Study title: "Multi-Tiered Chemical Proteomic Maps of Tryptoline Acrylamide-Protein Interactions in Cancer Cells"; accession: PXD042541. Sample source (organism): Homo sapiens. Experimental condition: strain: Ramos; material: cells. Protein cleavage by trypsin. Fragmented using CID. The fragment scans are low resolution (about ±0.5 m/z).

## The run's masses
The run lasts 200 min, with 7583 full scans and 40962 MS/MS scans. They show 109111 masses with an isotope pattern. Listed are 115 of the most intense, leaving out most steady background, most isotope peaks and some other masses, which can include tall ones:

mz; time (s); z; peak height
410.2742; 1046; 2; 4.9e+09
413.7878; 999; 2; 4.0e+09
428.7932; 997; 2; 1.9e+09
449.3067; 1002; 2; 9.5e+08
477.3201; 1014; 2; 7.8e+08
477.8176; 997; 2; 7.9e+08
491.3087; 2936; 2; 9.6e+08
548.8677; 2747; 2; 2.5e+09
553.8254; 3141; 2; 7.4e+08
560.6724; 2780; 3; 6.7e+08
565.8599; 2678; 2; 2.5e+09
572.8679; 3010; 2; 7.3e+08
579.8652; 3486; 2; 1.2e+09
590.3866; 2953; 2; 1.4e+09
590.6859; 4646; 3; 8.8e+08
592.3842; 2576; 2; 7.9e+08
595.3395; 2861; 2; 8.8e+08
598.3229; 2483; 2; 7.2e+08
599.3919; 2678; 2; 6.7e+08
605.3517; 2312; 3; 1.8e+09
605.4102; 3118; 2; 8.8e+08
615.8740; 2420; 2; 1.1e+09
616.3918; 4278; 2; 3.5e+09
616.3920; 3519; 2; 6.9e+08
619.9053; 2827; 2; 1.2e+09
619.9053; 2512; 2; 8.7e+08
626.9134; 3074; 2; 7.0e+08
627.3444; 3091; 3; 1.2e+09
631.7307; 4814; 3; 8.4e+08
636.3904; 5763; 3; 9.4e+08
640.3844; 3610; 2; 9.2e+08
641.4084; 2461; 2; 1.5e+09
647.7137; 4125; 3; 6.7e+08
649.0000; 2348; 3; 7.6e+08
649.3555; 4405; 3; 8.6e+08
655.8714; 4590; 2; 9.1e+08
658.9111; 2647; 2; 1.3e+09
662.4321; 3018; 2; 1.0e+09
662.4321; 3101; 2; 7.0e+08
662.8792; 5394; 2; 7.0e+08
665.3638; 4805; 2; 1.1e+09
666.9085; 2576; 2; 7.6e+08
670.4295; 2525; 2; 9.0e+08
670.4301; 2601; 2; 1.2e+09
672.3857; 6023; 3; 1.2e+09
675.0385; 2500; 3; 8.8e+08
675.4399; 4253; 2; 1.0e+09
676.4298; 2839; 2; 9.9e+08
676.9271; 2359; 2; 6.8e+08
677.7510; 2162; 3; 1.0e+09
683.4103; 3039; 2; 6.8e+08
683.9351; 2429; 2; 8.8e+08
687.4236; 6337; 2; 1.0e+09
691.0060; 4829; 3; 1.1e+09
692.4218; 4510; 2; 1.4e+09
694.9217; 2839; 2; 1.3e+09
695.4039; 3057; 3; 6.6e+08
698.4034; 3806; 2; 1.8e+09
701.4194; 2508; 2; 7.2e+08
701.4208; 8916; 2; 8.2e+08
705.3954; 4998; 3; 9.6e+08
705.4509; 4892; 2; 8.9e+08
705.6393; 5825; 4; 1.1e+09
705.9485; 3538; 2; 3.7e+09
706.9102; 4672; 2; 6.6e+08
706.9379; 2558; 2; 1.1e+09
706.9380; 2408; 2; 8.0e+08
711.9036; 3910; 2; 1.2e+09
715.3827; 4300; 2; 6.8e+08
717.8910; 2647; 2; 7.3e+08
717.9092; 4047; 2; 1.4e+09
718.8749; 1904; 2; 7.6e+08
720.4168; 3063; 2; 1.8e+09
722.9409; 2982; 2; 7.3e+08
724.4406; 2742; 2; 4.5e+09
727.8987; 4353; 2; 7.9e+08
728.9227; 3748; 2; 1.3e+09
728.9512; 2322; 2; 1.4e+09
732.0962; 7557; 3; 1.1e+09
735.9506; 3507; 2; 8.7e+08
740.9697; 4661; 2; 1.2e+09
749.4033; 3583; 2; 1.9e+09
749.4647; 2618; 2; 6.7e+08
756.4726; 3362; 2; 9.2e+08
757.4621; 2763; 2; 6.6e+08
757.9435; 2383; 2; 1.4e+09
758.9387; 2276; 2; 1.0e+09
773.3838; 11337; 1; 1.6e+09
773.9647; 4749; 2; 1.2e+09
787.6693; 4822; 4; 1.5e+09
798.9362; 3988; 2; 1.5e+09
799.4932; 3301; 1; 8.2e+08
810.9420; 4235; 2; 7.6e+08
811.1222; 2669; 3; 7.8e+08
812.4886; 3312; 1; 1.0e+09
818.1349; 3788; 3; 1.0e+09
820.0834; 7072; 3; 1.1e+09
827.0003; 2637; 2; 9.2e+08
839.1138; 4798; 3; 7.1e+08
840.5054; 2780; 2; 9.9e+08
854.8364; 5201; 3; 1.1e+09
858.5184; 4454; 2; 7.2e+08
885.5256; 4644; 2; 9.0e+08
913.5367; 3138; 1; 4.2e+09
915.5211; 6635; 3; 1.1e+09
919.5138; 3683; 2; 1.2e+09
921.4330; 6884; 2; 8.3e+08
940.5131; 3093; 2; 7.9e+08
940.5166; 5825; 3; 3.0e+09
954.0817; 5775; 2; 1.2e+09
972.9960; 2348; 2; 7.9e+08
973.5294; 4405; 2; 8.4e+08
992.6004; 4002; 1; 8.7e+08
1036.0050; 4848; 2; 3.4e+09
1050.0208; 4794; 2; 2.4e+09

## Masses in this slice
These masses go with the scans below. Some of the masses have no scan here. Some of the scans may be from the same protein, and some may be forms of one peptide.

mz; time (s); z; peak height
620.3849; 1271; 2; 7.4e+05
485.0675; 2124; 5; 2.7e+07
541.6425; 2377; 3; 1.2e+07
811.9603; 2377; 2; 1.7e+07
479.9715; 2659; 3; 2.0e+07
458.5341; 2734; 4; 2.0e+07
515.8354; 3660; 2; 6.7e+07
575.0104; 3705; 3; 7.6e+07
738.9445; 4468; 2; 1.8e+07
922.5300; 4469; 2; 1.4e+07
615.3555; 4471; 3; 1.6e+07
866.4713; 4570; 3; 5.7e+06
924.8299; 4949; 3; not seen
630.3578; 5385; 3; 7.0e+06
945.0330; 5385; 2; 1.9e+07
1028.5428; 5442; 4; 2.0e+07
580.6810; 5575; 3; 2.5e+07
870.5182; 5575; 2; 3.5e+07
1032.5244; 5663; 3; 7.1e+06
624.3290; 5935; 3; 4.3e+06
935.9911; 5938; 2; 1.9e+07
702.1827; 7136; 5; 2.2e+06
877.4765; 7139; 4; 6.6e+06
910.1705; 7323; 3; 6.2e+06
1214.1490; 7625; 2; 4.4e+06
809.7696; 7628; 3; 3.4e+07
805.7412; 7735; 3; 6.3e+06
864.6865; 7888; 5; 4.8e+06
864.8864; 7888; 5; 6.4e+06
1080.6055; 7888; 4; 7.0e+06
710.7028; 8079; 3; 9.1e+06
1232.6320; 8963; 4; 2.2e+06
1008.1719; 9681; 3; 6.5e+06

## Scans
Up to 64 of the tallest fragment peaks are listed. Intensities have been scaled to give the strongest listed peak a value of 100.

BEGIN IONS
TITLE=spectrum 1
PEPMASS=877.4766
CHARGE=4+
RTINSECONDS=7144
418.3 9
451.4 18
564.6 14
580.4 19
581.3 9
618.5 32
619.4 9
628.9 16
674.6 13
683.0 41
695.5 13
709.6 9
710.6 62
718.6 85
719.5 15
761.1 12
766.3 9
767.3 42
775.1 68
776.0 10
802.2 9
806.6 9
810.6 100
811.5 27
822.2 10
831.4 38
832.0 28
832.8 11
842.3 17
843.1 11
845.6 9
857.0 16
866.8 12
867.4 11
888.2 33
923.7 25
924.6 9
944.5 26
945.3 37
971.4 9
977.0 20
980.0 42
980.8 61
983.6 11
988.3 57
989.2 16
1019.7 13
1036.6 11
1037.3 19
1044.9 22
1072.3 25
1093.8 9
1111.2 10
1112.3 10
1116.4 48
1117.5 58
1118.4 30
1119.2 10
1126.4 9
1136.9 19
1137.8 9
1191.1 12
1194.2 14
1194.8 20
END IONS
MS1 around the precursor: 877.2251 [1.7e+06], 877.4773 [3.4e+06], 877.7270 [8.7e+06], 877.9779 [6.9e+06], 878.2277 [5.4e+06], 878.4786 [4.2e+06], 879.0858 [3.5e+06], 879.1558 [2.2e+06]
Possible peptides:
#1 [+304.2071]-IYC[+57.0215]QNHDEAIALLEIYEK[+304.2071]DEK[+304.2071] [99%]
Peak annotations: b1 418.3 | y1 451.4 | y2 580.4 | b7++ 618.5 | b8++ 683.0 | y3 695.5 | y6++ 710.6 | b9++ 718.6 | y7++ 767.3 | b10++ 775.1 | b11++ 810.6 | y8++ 831.4 | y9++ 888.2 | b13++ 923.7 | y10++ 944.5 | y11++ 980.0 | b5 983.6 | b14++ 988.3 | y12++ 1036.6 | b15++ 1044.9 | y13++ 1072.3 | b16++ 1126.4 | y14++ 1136.9 | y15++ 1194.2

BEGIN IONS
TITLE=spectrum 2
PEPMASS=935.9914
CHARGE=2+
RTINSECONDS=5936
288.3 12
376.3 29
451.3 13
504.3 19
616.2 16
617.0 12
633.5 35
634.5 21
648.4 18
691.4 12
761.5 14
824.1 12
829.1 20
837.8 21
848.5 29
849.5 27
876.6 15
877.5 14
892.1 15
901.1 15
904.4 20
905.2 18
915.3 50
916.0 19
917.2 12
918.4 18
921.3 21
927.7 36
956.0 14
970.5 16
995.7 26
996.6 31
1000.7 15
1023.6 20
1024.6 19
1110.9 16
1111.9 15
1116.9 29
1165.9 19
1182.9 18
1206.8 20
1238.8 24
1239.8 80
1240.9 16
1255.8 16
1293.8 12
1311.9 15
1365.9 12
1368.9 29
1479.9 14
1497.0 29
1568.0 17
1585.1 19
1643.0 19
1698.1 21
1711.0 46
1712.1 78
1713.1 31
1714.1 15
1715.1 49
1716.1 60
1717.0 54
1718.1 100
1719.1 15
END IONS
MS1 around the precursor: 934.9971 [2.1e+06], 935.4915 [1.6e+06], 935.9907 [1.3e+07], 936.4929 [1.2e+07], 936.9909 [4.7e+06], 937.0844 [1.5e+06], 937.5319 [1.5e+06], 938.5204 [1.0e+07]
Possible peptides:
#1 [+304.2071]-AQEGWFSLSGSELR [99%]
Peak annotations: y2 288.3 | b1 376.3 | y4 or b2 504.3 | b3 633.5 | y6 648.4 | y7 761.5 | y8 848.5 | b5 876.6 | y9 or a6 995.7 | b6 1023.6 | b8-NH3 1206.8 | y11 1238.8

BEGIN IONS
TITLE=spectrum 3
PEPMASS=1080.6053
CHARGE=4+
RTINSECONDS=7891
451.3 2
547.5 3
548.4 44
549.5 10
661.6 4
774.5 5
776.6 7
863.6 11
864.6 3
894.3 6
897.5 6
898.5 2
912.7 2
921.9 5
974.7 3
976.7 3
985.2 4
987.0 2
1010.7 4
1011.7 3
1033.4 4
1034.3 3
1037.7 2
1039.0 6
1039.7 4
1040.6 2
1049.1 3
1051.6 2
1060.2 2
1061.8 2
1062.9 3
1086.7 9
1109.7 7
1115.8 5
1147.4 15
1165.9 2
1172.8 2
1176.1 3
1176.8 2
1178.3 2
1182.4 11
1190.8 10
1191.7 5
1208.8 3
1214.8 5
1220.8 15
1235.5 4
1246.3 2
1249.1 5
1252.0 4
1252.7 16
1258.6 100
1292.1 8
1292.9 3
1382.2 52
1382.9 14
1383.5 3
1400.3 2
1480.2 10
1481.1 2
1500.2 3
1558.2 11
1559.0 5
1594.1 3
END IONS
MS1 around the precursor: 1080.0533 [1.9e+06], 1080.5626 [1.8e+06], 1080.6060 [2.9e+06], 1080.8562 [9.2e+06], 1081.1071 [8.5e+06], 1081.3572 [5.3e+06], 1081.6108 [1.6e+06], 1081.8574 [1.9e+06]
Possible peptides:
#1 [+304.2071]-DSPAVSLSEPATQQASLDVEK[+304.2071]PVGVAASLSDIPK[+304.2071] [90%]
Peak annotations: y1 451.3 | y2 548.4 | y2 13C 549.5 | y3 661.6 | b5 774.5 | y4 776.6 | y5 863.6 | y5 13C 864.6 | b7 974.7 | y6 976.7 | b17-H2O++ 985.2 | y15++ 1060.2 | b8 1061.8 | y16++ 1109.7 | b9 1190.8 | b9 13C 1191.7 | b21++ 1382.2 | b23++ 1480.2 | b25++ 1558.2

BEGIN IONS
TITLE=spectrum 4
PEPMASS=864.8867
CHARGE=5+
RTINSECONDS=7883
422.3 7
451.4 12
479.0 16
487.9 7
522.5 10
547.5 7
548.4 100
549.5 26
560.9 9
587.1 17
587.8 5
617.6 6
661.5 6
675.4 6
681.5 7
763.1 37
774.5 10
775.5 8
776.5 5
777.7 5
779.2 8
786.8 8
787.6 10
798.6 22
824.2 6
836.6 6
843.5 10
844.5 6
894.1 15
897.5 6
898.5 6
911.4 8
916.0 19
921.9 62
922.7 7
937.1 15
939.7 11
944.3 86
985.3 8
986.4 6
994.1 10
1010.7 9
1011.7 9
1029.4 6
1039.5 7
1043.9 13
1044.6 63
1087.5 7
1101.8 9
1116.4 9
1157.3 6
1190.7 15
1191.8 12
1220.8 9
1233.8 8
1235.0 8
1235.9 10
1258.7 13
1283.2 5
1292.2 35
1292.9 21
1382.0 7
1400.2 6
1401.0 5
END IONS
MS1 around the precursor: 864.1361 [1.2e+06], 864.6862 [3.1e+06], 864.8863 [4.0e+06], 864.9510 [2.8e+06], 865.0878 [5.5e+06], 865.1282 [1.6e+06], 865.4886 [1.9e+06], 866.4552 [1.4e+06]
Possible peptides:
#1 [+304.2071]-DSPAVSLSEPATQQASLDVEK[+304.2071]PVGVAASLSDIPK[+304.2071] via the M+1 peak [90%]
Peak annotations: y1 451.4 | y2 548.4 | y2 13C 549.5 | y3 661.5 | b4 675.4 | y11++ 681.5 | b5 774.5 | b6-H2O 843.5 | b6-H2O 13C 844.5 | b15++ 894.1 | b17-H2O++ 985.3 | b17++ 994.1 | y24+++ 1011.7 | y27+++ 1116.4 | b9 1190.7 | b9 13C 1191.8 | b21++ 1382.0

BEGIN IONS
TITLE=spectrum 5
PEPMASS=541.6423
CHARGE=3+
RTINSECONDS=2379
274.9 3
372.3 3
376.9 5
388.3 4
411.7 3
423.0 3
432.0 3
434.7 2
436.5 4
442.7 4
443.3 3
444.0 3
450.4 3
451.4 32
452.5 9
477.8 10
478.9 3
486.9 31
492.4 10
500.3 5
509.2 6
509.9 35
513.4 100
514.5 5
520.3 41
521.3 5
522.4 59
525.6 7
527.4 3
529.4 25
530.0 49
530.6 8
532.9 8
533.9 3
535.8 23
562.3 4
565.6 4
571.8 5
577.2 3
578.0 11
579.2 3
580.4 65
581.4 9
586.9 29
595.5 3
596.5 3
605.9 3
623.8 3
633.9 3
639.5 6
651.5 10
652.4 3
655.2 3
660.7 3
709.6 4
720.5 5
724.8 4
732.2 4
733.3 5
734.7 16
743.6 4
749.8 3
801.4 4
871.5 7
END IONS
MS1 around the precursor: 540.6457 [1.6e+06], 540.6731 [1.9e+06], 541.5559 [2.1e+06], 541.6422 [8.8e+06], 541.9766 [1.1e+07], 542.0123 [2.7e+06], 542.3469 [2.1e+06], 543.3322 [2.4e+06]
Possible peptides:
#1 [+304.2071]-QYFQTAEK[+304.2071] [99%]
Peak annotations: y1 451.4 | y1 13C 452.5 | b5-H2O++ 477.8 | b5++ 486.9 | b6-H2O++ 513.4 | b6++ 522.4 | precursor-H2O+++ 535.8 | b7-H2O++ 578.0 | y2 580.4 | y2 13C 581.4 | b7++ or y7-H2O++ 586.9 | y3 651.5 | y3 13C 652.4 | b3 743.6 | b4 871.5

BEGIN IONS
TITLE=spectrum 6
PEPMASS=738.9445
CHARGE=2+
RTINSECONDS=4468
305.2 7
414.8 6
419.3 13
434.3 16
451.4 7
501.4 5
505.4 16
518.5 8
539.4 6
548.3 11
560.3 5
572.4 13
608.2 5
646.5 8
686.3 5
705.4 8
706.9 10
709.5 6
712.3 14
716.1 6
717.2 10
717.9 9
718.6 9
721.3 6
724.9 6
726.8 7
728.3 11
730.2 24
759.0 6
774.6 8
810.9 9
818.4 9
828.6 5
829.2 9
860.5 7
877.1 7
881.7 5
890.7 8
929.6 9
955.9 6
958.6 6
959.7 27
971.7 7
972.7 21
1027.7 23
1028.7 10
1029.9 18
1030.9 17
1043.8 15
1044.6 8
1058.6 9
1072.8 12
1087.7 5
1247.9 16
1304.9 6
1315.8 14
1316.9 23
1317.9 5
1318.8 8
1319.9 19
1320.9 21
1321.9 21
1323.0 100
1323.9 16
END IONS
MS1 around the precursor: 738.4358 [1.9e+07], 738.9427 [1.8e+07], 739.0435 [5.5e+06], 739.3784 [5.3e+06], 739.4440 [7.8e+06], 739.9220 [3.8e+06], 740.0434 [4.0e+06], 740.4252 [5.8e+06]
Possible peptides:
#1 [+304.2071]-NVQLSLLTER [90%]
Peak annotations: b1 419.3 | y4 or b2 518.5 | b3 646.5 | y6 718.6 | precursor-H2O++ 730.2 | b5-H2O 828.6 | y8 or b6 959.7 | y9 1058.6 | b7 1072.8

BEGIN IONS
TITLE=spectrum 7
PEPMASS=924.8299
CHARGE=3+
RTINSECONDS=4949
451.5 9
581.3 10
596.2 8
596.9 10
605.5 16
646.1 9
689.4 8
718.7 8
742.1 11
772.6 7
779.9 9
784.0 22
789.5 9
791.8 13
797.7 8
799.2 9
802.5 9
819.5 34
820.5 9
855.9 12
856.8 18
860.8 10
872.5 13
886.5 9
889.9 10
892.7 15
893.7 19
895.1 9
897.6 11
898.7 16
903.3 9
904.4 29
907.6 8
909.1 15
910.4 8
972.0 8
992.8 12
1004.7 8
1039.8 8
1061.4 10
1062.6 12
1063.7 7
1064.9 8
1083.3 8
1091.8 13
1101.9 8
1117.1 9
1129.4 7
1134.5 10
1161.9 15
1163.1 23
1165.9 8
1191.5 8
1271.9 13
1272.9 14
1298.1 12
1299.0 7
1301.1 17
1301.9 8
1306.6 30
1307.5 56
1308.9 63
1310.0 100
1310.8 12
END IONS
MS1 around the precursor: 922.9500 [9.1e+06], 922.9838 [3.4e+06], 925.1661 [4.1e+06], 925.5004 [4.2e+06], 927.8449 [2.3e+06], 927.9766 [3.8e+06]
Possible peptides:
#1 [+304.2071]-GSGPSVASDEVSSFASALPDRK[+304.2071] [99%]
Peak annotations: y1 451.5 | b11++ 646.1 | b12++ or y17-H2O+++ 689.4 | y11++ 742.1 | b6-NH3 772.6 | b6 789.5 | y12++ 791.8 | b14-H2O++ 797.7 | y4 819.5 | y4 13C 820.5 | b7 860.8 | y16++ 992.8 | b9 1062.6 | b9 13C 1063.7 | y19++ 1134.5 | y8 or b21++ 1161.9 | y20++ 1163.1 | b10 1191.5 | y9 1308.9

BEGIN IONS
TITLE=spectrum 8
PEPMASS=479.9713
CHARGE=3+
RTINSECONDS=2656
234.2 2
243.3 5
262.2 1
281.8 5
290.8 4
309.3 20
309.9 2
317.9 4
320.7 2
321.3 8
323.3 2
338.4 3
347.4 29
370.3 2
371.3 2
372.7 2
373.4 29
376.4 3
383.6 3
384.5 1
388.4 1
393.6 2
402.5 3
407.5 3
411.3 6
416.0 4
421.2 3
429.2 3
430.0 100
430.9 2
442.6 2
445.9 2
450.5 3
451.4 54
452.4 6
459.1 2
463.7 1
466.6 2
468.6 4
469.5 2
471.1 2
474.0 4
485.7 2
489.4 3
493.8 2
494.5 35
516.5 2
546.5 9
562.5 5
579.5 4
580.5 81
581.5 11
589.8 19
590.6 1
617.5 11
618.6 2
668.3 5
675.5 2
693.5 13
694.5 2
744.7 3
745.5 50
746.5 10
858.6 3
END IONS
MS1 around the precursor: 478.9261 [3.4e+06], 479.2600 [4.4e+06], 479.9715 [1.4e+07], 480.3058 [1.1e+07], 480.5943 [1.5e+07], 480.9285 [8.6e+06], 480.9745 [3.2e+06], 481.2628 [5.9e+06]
Possible peptides:
#1 [+304.2071]-ALGAQIEK[+304.2071] [75%]
#2 [+304.2071]-ALQQLEK[+304.2071] [20%]
Peak annotations for the leading candidate: y2++ 290.8 | b4++ 309.3 | y3++ 347.4 | b5++ 373.4 | b1 376.4 | y4++ 411.3 | b6++ 430.0 | y1 451.4 | y1 13C 452.4 | b2 489.4 | b7++ 494.5 | b3 546.5 | y2-H2O 562.5 | y2 580.5 | y2 13C 581.5 | b4 617.5 | b4 13C 618.6 | y3 693.5 | y3 13C 694.5 | b5 745.5 | b5 13C 746.5 | b6 858.6

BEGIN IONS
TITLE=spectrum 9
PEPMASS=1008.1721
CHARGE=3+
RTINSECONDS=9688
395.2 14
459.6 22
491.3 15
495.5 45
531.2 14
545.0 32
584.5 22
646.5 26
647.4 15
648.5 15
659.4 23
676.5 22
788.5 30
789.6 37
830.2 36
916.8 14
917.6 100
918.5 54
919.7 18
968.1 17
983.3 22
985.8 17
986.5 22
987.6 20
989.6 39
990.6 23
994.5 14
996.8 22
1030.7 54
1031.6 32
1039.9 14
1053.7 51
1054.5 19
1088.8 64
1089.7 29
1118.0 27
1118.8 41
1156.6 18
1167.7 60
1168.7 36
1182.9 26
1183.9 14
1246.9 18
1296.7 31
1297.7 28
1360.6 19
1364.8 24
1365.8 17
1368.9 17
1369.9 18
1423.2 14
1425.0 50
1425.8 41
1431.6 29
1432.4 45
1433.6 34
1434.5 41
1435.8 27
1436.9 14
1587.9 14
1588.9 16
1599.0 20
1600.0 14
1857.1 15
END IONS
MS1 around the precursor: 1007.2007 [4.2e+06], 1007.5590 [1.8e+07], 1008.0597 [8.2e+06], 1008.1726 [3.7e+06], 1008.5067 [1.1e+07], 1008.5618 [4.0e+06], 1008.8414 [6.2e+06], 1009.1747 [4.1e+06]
Possible peptides:
#1 [+304.2071]-WQGIEAVFEAYQEHIEEQNLER [99%]
Peak annotations: y7++ 459.6 | b6++ 495.5 | b7++ 545.0 | y9++ 584.5 | y5 659.4 | b3 676.5 | y6 788.5 | b4 789.6 | y13++ 830.2 | y7 917.6 | y15++ 968.1 | b6 989.6 | b6 13C 990.6 | y8 1030.7 | y8 13C 1031.6 | b15++ 1053.7 | b7 1088.8 | b7 13C 1089.7 | y9 1167.7 | y9 13C 1168.7 | b17++ 1182.9 | b18++ 1246.9 | y10 1296.7 | y10 13C 1297.7 | b20++ 1360.6 | b9 1364.8 | b9 13C 1365.8 | b21++ 1425.0 | b10 1435.8 | b10 13C 1436.9 | y12 1587.9 | y12 13C 1588.9 | b11 1599.0 | b11 13C 1600.0

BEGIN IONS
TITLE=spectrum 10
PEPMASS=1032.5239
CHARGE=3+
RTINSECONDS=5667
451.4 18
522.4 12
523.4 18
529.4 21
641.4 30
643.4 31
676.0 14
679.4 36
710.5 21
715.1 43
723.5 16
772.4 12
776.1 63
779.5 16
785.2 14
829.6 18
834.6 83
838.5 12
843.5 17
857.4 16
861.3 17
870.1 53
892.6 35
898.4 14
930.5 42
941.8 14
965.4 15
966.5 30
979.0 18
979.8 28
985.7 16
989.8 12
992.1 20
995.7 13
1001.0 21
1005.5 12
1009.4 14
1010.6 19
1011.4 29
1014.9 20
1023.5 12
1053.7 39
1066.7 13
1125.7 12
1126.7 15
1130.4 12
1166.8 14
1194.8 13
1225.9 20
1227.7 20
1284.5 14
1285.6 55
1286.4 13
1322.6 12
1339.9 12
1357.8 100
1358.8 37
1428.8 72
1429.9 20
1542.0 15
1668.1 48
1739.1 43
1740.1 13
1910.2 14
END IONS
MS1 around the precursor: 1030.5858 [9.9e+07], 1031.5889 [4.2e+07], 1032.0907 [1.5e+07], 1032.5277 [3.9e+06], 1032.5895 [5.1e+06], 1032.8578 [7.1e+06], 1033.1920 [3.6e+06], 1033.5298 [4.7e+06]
Possible peptides:
#1 [+304.2071]-EMTLLSSQSSSLVAPSGSVSAENPEQR [90%]
Peak annotations: y4 529.4 | y5 643.4 | y13++ 679.4 | y14++ 715.1 | y6 772.4 | b4 779.5 | b12++ 785.2 | b13++ 834.6 | y7 843.5 | b14-H2O++ 861.3 | b14++ 870.1 | b5 892.6 | y8 930.5 | b6 979.8 | b7 1066.7 | a8 1166.8 | b8 1194.8 | b23++ 1284.5 | y13 1357.8 | y13 13C 1358.8 | y14 1428.8 | y14 13C 1429.9 | b13 1668.1 | b14 1739.1 | b14 13C 1740.1

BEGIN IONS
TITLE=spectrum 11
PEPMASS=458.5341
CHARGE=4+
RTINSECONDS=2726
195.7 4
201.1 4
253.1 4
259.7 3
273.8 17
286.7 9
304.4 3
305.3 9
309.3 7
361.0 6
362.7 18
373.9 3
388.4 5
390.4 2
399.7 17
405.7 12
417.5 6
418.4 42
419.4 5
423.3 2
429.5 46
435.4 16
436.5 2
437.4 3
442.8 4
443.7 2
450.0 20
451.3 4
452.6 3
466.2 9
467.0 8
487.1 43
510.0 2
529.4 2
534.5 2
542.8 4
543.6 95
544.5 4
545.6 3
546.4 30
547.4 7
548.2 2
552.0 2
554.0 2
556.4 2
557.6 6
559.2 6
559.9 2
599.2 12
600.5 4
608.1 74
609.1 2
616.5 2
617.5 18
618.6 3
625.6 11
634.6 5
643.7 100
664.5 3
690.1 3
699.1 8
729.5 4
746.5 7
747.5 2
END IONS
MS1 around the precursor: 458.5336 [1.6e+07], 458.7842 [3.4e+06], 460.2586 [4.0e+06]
Possible peptides:
#1 [+304.2071]-LQAELDHLRK[+304.2071] [99%]
Peak annotations: b2++ 273.8 | y6+++ 362.7 | a1 390.4 | y7+++ 405.7 | b1 418.4 | b1 13C 419.4 | y8+++ or y4++ 429.5 | y1 451.3 | y5++ 487.1 | y6++ 543.6 | b2 546.4 | b2 13C 547.4 | y7-H2O++ 599.2 | y7++ 608.1 | b3 617.5 | b3 13C 618.6 | y8++ 643.7 | b4 746.5 | b4 13C 747.5

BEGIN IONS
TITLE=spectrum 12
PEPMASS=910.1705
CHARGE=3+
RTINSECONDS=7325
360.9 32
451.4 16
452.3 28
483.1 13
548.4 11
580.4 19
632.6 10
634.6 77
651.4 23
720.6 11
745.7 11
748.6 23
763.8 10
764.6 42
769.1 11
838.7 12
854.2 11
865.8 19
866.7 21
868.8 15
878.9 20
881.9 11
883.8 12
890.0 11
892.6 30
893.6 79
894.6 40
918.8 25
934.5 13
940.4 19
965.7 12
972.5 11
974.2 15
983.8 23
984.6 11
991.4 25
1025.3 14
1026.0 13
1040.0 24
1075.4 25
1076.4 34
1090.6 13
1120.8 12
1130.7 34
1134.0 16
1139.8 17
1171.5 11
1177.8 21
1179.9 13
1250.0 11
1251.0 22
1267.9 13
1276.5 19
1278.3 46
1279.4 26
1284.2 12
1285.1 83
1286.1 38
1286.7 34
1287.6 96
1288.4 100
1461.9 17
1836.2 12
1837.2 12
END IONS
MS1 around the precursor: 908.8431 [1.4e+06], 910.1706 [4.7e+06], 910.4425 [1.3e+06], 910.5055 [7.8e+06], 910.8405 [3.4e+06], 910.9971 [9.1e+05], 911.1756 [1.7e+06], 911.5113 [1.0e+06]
Possible peptides:
#1 [+304.2071]-FQALEPNELDFEVGDK[+304.2071]IR [99%]
Peak annotations: y3++ 360.9 | b1 452.3 | b2 580.4 | y8++ 634.6 | b3 651.4 | y3 720.6 | y10++ 748.6 | b4 764.6 | y5 892.6 | b5 893.6 | b5 13C 894.6 | b6-H2O 972.5 | y14-H2O++ 974.2 | y15++ 1040.0 | y16++ 1075.4 | y7 1120.8 | y8 1267.9 | b10 1461.9

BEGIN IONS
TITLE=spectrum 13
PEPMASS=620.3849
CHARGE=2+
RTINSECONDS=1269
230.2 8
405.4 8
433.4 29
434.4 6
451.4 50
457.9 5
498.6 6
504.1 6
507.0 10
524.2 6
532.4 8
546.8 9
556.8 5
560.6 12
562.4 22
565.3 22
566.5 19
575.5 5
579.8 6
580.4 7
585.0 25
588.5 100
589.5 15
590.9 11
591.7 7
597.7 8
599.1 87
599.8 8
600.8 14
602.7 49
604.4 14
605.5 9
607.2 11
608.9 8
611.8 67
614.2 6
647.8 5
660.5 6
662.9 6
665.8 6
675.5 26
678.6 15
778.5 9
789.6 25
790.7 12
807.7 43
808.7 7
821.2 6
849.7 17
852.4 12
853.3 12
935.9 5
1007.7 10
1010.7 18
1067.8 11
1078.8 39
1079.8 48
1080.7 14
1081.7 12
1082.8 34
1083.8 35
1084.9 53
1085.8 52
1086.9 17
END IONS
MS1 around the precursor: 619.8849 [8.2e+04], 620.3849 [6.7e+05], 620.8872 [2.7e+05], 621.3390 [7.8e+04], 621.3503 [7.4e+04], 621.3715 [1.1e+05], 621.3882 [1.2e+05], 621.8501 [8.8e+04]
Possible peptides: no confident match

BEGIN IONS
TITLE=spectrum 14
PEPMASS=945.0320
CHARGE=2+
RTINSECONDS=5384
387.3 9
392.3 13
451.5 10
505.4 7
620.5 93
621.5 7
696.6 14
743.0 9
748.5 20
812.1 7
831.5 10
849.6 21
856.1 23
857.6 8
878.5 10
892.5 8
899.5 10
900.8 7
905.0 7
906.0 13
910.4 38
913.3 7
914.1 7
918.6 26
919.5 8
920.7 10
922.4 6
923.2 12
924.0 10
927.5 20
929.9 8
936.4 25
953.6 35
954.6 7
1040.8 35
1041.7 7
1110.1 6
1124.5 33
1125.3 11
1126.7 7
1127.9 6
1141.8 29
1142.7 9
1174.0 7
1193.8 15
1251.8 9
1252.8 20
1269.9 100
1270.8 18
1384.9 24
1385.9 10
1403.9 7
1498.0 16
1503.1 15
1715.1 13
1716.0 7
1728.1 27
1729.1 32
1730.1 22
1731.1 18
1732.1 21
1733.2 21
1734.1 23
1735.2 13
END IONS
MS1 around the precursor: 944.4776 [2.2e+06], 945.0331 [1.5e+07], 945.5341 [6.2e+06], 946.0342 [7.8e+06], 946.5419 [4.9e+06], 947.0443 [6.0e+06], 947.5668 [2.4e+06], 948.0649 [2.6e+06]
Possible peptides:
#1 [+304.2071]-SLDQTSPC[+57.0215]PLVLVR [99%]
Peak annotations: y3 387.3 | b1 392.3 | b2 505.4 | b3 620.5 | b3 13C 621.5 | y6 696.6 | b4 748.5 | b5-H2O 831.5 | b5 849.6 | b6-H2O 918.6 | precursor-H2O++ 936.4 | y8 953.6 | y8 13C 954.6 | y9 1040.8 | y9 13C 1041.7 | y10 1141.8 | y10 13C 1142.7 | b8 1193.8 | y11-H2O 1251.8 | y11-NH3 1252.8 | y11 1269.9 | y11 13C 1270.8 | y12 1384.9 | b10 1403.9 | y13 1498.0 | b13 1715.1 | b13 13C 1716.0

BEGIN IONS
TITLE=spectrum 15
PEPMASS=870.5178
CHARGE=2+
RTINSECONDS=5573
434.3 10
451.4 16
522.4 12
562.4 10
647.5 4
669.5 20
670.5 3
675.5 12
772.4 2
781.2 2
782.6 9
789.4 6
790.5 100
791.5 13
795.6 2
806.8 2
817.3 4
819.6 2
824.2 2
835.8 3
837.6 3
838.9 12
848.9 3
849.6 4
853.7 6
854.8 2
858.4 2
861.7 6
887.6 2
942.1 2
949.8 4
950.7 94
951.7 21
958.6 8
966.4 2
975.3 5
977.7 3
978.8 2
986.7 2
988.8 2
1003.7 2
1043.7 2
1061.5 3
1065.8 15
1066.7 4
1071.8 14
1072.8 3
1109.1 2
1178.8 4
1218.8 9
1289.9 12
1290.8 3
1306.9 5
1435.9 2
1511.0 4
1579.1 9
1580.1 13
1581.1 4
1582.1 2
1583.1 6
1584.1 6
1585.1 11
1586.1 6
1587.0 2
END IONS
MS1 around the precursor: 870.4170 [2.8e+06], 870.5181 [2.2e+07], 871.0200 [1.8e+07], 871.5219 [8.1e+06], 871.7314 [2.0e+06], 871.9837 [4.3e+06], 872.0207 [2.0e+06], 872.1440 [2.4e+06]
Possible peptides:
#1 [+304.2071]-EQIDPALFAK[+304.2071] [99%]
Peak annotations: b1 434.3 | y1 451.4 | y2 522.4 | b2 562.4 | a3 647.5 | y3 669.5 | y3 13C 670.5 | b3 675.5 | y4 782.6 | b4 790.5 | b4 13C 791.5 | y5 853.7 | y5 13C 854.8 | precursor-H2O++ 861.7 | b5 887.6 | y6 950.7 | y6 13C 951.7 | b6 958.6 | a7 1043.7 | y7 1065.8 | y7 13C 1066.7 | b7 1071.8 | b7 13C 1072.8 | y8 1178.8 | b8 1218.8 | b9 or y9-NH3 1289.9 | y9 1306.9

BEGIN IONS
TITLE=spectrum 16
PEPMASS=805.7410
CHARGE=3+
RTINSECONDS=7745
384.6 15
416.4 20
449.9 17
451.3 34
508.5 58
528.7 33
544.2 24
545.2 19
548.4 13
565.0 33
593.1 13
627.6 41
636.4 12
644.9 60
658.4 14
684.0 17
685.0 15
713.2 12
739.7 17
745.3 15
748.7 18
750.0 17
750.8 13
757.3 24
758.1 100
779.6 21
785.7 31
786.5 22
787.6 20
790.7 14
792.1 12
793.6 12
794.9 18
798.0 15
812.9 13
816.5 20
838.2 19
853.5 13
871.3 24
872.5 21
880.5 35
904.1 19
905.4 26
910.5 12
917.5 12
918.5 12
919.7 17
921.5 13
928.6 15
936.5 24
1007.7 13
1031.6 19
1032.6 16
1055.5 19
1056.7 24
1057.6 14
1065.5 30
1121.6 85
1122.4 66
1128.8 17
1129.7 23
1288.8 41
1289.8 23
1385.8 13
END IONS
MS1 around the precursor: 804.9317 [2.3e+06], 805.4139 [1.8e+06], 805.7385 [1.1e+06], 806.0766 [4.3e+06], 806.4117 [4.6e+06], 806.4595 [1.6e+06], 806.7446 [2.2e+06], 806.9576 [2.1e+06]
Possible peptides:
#1 [+304.2071]-FC[+57.0215]ESNIESLNMELQQLR [90%]
Peak annotations: y3 416.4 | y4 544.2 | b8-H2O++ 627.6 | b8++ 636.4 | b9-H2O++ 684.0 | b10++ 750.0 | y14++ 838.2 | y7 917.5 | b13++ 936.5 | y8 1031.6 | y8 13C 1032.6 | b6 1055.5

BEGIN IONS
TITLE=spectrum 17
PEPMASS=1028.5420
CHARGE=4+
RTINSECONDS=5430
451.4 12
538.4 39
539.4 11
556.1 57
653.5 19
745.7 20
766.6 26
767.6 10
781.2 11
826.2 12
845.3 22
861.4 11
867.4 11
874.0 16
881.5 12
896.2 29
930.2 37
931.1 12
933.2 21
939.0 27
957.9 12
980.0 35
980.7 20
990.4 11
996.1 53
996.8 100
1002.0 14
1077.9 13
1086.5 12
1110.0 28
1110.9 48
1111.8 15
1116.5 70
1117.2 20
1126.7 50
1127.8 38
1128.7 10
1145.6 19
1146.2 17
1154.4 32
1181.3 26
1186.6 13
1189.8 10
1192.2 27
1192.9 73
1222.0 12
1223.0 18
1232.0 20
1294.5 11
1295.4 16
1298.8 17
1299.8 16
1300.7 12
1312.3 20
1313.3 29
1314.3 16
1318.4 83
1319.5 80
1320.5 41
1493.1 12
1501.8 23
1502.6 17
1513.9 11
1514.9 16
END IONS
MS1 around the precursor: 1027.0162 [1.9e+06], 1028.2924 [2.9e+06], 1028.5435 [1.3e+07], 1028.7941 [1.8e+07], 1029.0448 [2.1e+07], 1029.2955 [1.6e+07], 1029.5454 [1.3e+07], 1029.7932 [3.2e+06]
Possible peptides:
#1 [+304.2071]-LEMK[+304.2071]PGPQAQGLVMEAATHSQGDGSTDLDSK[+304.2071] [99%]
Peak annotations: y1 451.4 | y2 538.4 | y2 13C 539.4 | b4++ 556.1 | y3 653.5 | b8++ 745.7 | y4 766.6 | y4 13C 767.6 | b9++ 781.2 | y13++ 826.2 | b10++ 845.3 | b11++ 874.0 | y5 881.5 | b20+++ 896.2 | b12++ 930.2 | b22+++ 957.9 | b13++ 980.0 | b23+++ 996.1 | y18++ or b26+++ 1077.9 | b15++ 1110.0 | b4 1110.9 | b4 13C 1111.8 | y8 1126.7 | y8 13C 1127.8 | b16++ or y28+++ 1145.6 | b5-H2O 1189.8 | b29+++ 1192.2 | y10 1298.8 | y12 1513.9

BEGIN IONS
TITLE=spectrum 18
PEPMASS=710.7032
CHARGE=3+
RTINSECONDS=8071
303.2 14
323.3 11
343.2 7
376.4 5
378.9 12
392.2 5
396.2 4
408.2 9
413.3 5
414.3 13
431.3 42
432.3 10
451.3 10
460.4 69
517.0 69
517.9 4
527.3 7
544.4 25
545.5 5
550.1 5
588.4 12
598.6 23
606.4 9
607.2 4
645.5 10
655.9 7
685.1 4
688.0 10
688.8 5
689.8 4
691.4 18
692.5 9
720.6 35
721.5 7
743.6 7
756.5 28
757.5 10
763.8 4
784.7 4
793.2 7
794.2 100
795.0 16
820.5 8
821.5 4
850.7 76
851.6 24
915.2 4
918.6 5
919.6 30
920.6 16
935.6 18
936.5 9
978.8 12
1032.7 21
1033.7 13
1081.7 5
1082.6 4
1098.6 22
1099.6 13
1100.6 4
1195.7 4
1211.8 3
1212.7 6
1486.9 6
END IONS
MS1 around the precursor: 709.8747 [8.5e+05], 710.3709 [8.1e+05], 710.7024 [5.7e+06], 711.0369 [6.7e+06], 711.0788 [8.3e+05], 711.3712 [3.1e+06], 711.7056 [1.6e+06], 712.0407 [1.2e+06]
Possible peptides:
#1 [+304.2071]-APDPAYIYDEFLQQR [99%]
Peak annotations: y2 303.2 | b1 376.4 | b5++ 378.9 | y3-H2O 413.3 | y3-NH3 414.3 | y3 431.3 | y3 13C 432.3 | b6++ 460.4 | b7++ 517.0 | y4-NH3 527.3 | y4 544.4 | y4 13C 545.5 | y8++ 550.1 | b3 588.4 | b8++ 598.6 | y9++ 606.4 | b9++ 655.9 | y10++ 688.0 | y5 691.4 | y5 13C 692.5 | b10++ 720.6 | b5 756.5 | b5 13C 757.5 | b11++ 794.2 | y6 820.5 | y6 13C 821.5 | b12++ 850.7 | y7-NH3 918.6 | b6 919.6 | b6 13C 920.6 | y7 935.6 | y7 13C 936.5 | b14++ 978.8 | b7 1032.7 | b7 13C 1033.7 | y8-NH3 1081.7 | y8-NH3 13C 1082.6 | y8 1098.6 | y8 13C 1099.6 | b8 1195.7 | y9 1211.8

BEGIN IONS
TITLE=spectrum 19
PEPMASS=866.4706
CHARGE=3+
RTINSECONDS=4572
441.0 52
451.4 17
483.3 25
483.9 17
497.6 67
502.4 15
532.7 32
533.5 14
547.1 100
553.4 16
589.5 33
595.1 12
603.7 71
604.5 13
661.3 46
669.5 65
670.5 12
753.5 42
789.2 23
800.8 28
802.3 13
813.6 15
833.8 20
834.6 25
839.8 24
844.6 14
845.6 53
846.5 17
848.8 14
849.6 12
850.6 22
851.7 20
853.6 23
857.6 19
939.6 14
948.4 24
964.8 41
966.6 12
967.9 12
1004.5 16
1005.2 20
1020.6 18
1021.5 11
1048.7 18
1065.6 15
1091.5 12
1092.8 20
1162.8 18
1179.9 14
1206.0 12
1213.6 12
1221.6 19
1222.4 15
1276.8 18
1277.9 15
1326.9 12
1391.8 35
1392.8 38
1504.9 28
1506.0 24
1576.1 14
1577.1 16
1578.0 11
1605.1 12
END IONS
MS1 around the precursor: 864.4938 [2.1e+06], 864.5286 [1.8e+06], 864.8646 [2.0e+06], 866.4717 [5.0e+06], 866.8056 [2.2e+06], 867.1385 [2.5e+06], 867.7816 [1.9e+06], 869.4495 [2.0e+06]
Possible peptides: unassigned

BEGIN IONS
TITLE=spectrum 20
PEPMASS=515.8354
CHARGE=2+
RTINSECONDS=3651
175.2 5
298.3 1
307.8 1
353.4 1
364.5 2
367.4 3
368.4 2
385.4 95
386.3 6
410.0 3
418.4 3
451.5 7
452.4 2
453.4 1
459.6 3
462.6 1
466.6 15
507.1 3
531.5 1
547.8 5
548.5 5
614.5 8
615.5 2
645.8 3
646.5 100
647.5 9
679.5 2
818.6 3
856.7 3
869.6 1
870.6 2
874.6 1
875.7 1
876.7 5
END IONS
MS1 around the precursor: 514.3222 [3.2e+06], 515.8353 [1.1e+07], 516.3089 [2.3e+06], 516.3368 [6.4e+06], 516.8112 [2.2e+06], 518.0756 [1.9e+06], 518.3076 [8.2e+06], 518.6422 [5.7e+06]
Possible peptides: unassigned

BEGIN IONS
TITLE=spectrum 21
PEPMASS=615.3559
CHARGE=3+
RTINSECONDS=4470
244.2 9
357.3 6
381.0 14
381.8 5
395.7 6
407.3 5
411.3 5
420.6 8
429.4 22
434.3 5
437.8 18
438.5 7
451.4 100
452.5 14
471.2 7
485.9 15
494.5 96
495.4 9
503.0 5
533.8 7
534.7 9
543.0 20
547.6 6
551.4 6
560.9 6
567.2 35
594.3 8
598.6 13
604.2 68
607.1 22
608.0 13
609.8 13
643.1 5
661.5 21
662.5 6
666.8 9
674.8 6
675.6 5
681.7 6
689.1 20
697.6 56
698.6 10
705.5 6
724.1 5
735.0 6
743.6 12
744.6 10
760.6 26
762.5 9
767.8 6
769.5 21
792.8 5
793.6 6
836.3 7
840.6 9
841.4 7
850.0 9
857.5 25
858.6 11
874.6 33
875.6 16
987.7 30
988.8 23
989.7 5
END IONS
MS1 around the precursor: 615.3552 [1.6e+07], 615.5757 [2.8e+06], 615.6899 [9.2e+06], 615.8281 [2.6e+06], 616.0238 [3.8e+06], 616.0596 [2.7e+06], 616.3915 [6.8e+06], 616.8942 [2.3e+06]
Possible peptides:
#1 [+304.2071]-EINVNINEYK[+304.2071] [99%]
Peak annotations: b4++ 381.0 | b5++ 437.8 | y1 451.4 | y1 13C 452.5 | y5++ 485.9 | b6++ 494.5 | y6++ 543.0 | b2 547.6 | b7++ 551.4 | b8-H2O++ 607.1 | precursor-H2O+++ 609.8 | b3 661.5 | b3 13C 662.5 | b9++ 697.6 | y3 743.6 | b4 760.6 | y4-NH3 840.6 | y4 857.5 | y4 13C 858.6 | b5 874.6 | b5 13C 875.6 | b6 987.7 | b6 13C 988.8

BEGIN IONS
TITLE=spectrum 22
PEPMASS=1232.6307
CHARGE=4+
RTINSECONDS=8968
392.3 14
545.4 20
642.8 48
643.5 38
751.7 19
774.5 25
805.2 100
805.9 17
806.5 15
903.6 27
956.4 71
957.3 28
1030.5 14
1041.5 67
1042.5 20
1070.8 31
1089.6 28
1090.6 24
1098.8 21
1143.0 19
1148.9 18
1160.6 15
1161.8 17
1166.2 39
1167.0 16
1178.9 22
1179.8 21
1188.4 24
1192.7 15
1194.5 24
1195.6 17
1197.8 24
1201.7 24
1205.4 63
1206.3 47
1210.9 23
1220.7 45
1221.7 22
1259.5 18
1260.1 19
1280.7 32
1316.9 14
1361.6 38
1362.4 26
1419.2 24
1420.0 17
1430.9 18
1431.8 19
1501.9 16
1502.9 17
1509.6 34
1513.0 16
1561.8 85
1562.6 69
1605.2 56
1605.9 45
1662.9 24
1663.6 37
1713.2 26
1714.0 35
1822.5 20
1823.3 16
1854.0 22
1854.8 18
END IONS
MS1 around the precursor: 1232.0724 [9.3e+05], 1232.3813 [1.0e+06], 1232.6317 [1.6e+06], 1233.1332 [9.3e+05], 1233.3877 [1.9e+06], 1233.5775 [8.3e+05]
Possible peptides:
#1 [+304.2071]-SPGVEWEMPLATDSPTSDPTEVVN[+0.9840]GISSQPQVPFHPNLQK[+304.2071] via the M+2 peak [55%]
#2 [+304.2071]-SPGVEWEMPLATDSPTSDPTEVVNGISSQPQ[+0.9840]VPFHPNLQK[+304.2071] via the M+2 peak [15%]
#3 [+304.2071]-SPGVEWEMPLATDSPTSDPTEVVNGISSQ[+0.9840]PQVPFHPNLQK[+304.2071] via the M+2 peak [15%]
Peak annotations for the leading candidate: b1 392.3 | b7++ 545.4 | y8++ 642.8 | b11++ 751.7 | b5 774.5 | y11++ 805.2 | y4 806.5 | y5 903.6 | y14++ 956.4 | y26+++ 1041.5 | b7 1089.6 | b7 13C 1090.6 | y17++ 1098.8 | y30+++ 1166.2 | y19++ or y31-H2O+++ 1197.8 | b8 1220.7 | b8 13C 1221.7 | y22++ 1361.6 | y23++ 1419.2 | b10 1430.9 | b10 13C 1431.8 | b11 1501.9 | b11 13C 1502.9 | y25++ 1513.0 | y26++ 1561.8 | y27++ 1605.2 | y29++ 1713.2

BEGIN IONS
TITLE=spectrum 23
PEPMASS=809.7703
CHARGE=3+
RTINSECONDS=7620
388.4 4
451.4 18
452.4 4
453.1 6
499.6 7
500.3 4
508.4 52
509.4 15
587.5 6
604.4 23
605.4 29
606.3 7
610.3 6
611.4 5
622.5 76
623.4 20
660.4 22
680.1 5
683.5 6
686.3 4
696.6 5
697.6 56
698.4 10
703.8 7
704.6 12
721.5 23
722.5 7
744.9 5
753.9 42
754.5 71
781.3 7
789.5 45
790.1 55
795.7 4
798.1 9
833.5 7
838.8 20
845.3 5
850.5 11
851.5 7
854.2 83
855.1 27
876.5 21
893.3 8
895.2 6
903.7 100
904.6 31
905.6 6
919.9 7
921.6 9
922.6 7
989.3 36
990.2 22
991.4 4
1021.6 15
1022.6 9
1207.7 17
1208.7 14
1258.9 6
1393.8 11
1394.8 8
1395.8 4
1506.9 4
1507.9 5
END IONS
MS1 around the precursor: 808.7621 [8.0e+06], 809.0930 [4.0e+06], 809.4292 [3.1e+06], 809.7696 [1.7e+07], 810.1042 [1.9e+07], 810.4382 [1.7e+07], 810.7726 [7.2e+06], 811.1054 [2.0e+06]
Possible peptides:
#1 [+304.2071]-DVTGNTEWWLAEVNGK[+304.2071] [99%]
Peak annotations: y1 451.4 | y1 13C 452.4 | y2 508.4 | y2 13C 509.4 | b8++ or y3-H2O 604.4 | y3-NH3 605.4 | y3-NH3 13C 606.3 | y3 622.5 | y3 13C 623.4 | b4-NH3 660.4 | b9++ 697.6 | y4 721.5 | y4 13C 722.5 | b10++ 753.9 | b11++ 789.5 | y5-NH3 833.5 | y5 850.5 | y5 13C 851.5 | b12++ 854.2 | b13++ 903.7 | y6 921.6 | y6 13C 922.6 | b15++ 989.3 | b7 1021.6 | b7 13C 1022.6 | b8 1207.7 | b8 13C 1208.7 | b9 1393.8 | b9 13C 1394.8 | b10 1506.9

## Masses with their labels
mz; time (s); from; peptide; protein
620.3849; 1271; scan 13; not assigned; -
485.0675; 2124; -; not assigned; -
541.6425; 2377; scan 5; [+304.2071]-QYFQTAEK[+304.2071]; MRE11
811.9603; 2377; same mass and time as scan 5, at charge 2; [+304.2071]-QYFQTAEK[+304.2071]; MRE11
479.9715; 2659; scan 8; [+304.2071]-ALGAQIEK[+304.2071] (uncertain); SDE2, if the peptide is right
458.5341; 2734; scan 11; [+304.2071]-LQAELDHLRK[+304.2071]; GSE1
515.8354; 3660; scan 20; not assigned; -
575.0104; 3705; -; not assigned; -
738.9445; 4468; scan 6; [+304.2071]-NVQLSLLTER; MRE11
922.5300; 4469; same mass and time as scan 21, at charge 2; [+304.2071]-EINVNINEYK[+304.2071]; DNMBP
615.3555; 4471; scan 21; [+304.2071]-EINVNINEYK[+304.2071]; DNMBP
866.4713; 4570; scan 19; not assigned; -
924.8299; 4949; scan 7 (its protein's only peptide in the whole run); [+304.2071]-GSGPSVASDEVSSFASALPDRK[+304.2071]; CHFR (rests on one peptide)
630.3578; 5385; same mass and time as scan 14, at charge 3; [+304.2071]-SLDQTSPC[+57.0215]PLVLVR; DNMBP
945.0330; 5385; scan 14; [+304.2071]-SLDQTSPC[+57.0215]PLVLVR; DNMBP
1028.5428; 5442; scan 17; [+304.2071]-LEMK[+304.2071]PGPQAQGLVMEAATHSQGDGSTDLDSK[+304.2071]; DNMBP
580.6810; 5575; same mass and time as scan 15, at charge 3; [+304.2071]-EQIDPALFAK[+304.2071]; SDE2
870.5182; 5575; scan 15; [+304.2071]-EQIDPALFAK[+304.2071]; SDE2
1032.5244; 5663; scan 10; [+304.2071]-EMTLLSSQSSSLVAPSGSVSAENPEQR; DNMBP
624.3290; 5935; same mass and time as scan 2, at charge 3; [+304.2071]-AQEGWFSLSGSELR; ARAP1
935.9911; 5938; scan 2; [+304.2071]-AQEGWFSLSGSELR; ARAP1
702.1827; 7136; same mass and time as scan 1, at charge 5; [+304.2071]-IYC[+57.0215]QNHDEAIALLEIYEK[+304.2071]DEK[+304.2071]; DNMBP
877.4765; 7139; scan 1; [+304.2071]-IYC[+57.0215]QNHDEAIALLEIYEK[+304.2071]DEK[+304.2071]; DNMBP
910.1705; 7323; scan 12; [+304.2071]-FQALEPNELDFEVGDK[+304.2071]IR; DNMBP
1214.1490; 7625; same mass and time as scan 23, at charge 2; [+304.2071]-DVTGNTEWWLAEVNGK[+304.2071]; DNMBP
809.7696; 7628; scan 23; [+304.2071]-DVTGNTEWWLAEVNGK[+304.2071]; DNMBP
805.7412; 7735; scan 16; [+304.2071]-FC[+57.0215]ESNIESLNMELQQLR; DNMBP
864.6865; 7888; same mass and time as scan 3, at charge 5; [+304.2071]-DSPAVSLSEPATQQASLDVEK[+304.2071]PVGVAASLSDIPK[+304.2071]; GSE1
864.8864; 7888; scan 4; [+304.2071]-DSPAVSLSEPATQQASLDVEK[+304.2071]PVGVAASLSDIPK[+304.2071] via the M+1 peak; GSE1
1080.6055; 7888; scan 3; [+304.2071]-DSPAVSLSEPATQQASLDVEK[+304.2071]PVGVAASLSDIPK[+304.2071]; GSE1
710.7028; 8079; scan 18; [+304.2071]-APDPAYIYDEFLQQR; GSE1
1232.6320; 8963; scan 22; [+304.2071]-SPGVEWEMPLATDSPTSDPTEVVN[+0.9840]GISSQPQVPFHPNLQK[+304.2071] via the M+2 peak (uncertain); DNMBP
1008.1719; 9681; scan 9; [+304.2071]-WQGIEAVFEAYQEHIEEQNLER; GSE1

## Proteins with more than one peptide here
- Scans 1, 10, 12, 14, 16, 17, 21, 22 and 23: 9 peptides of Dynamin-binding protein (DNMBP, Q6XZF7). These scans cover residues 254-271, 387-426, 521-551, 684-697, 737-780, 868-888, 959-968 and 1547-1562 of its 1577 residues.
- Scans 3, 4, 9, 11 and 18: 4 peptides of Genetic suppressor element 1 (GSE1, Q14687). These scans cover residues 719-733, 912-945, 1123-1144 and 1189-1198 of its 1217 residues.
- Scans 5 and 6: 2 peptides of Double-strand break repair protein MRE11 (MRE11, P49959). These scans cover residues 435-452 of its 708 residues.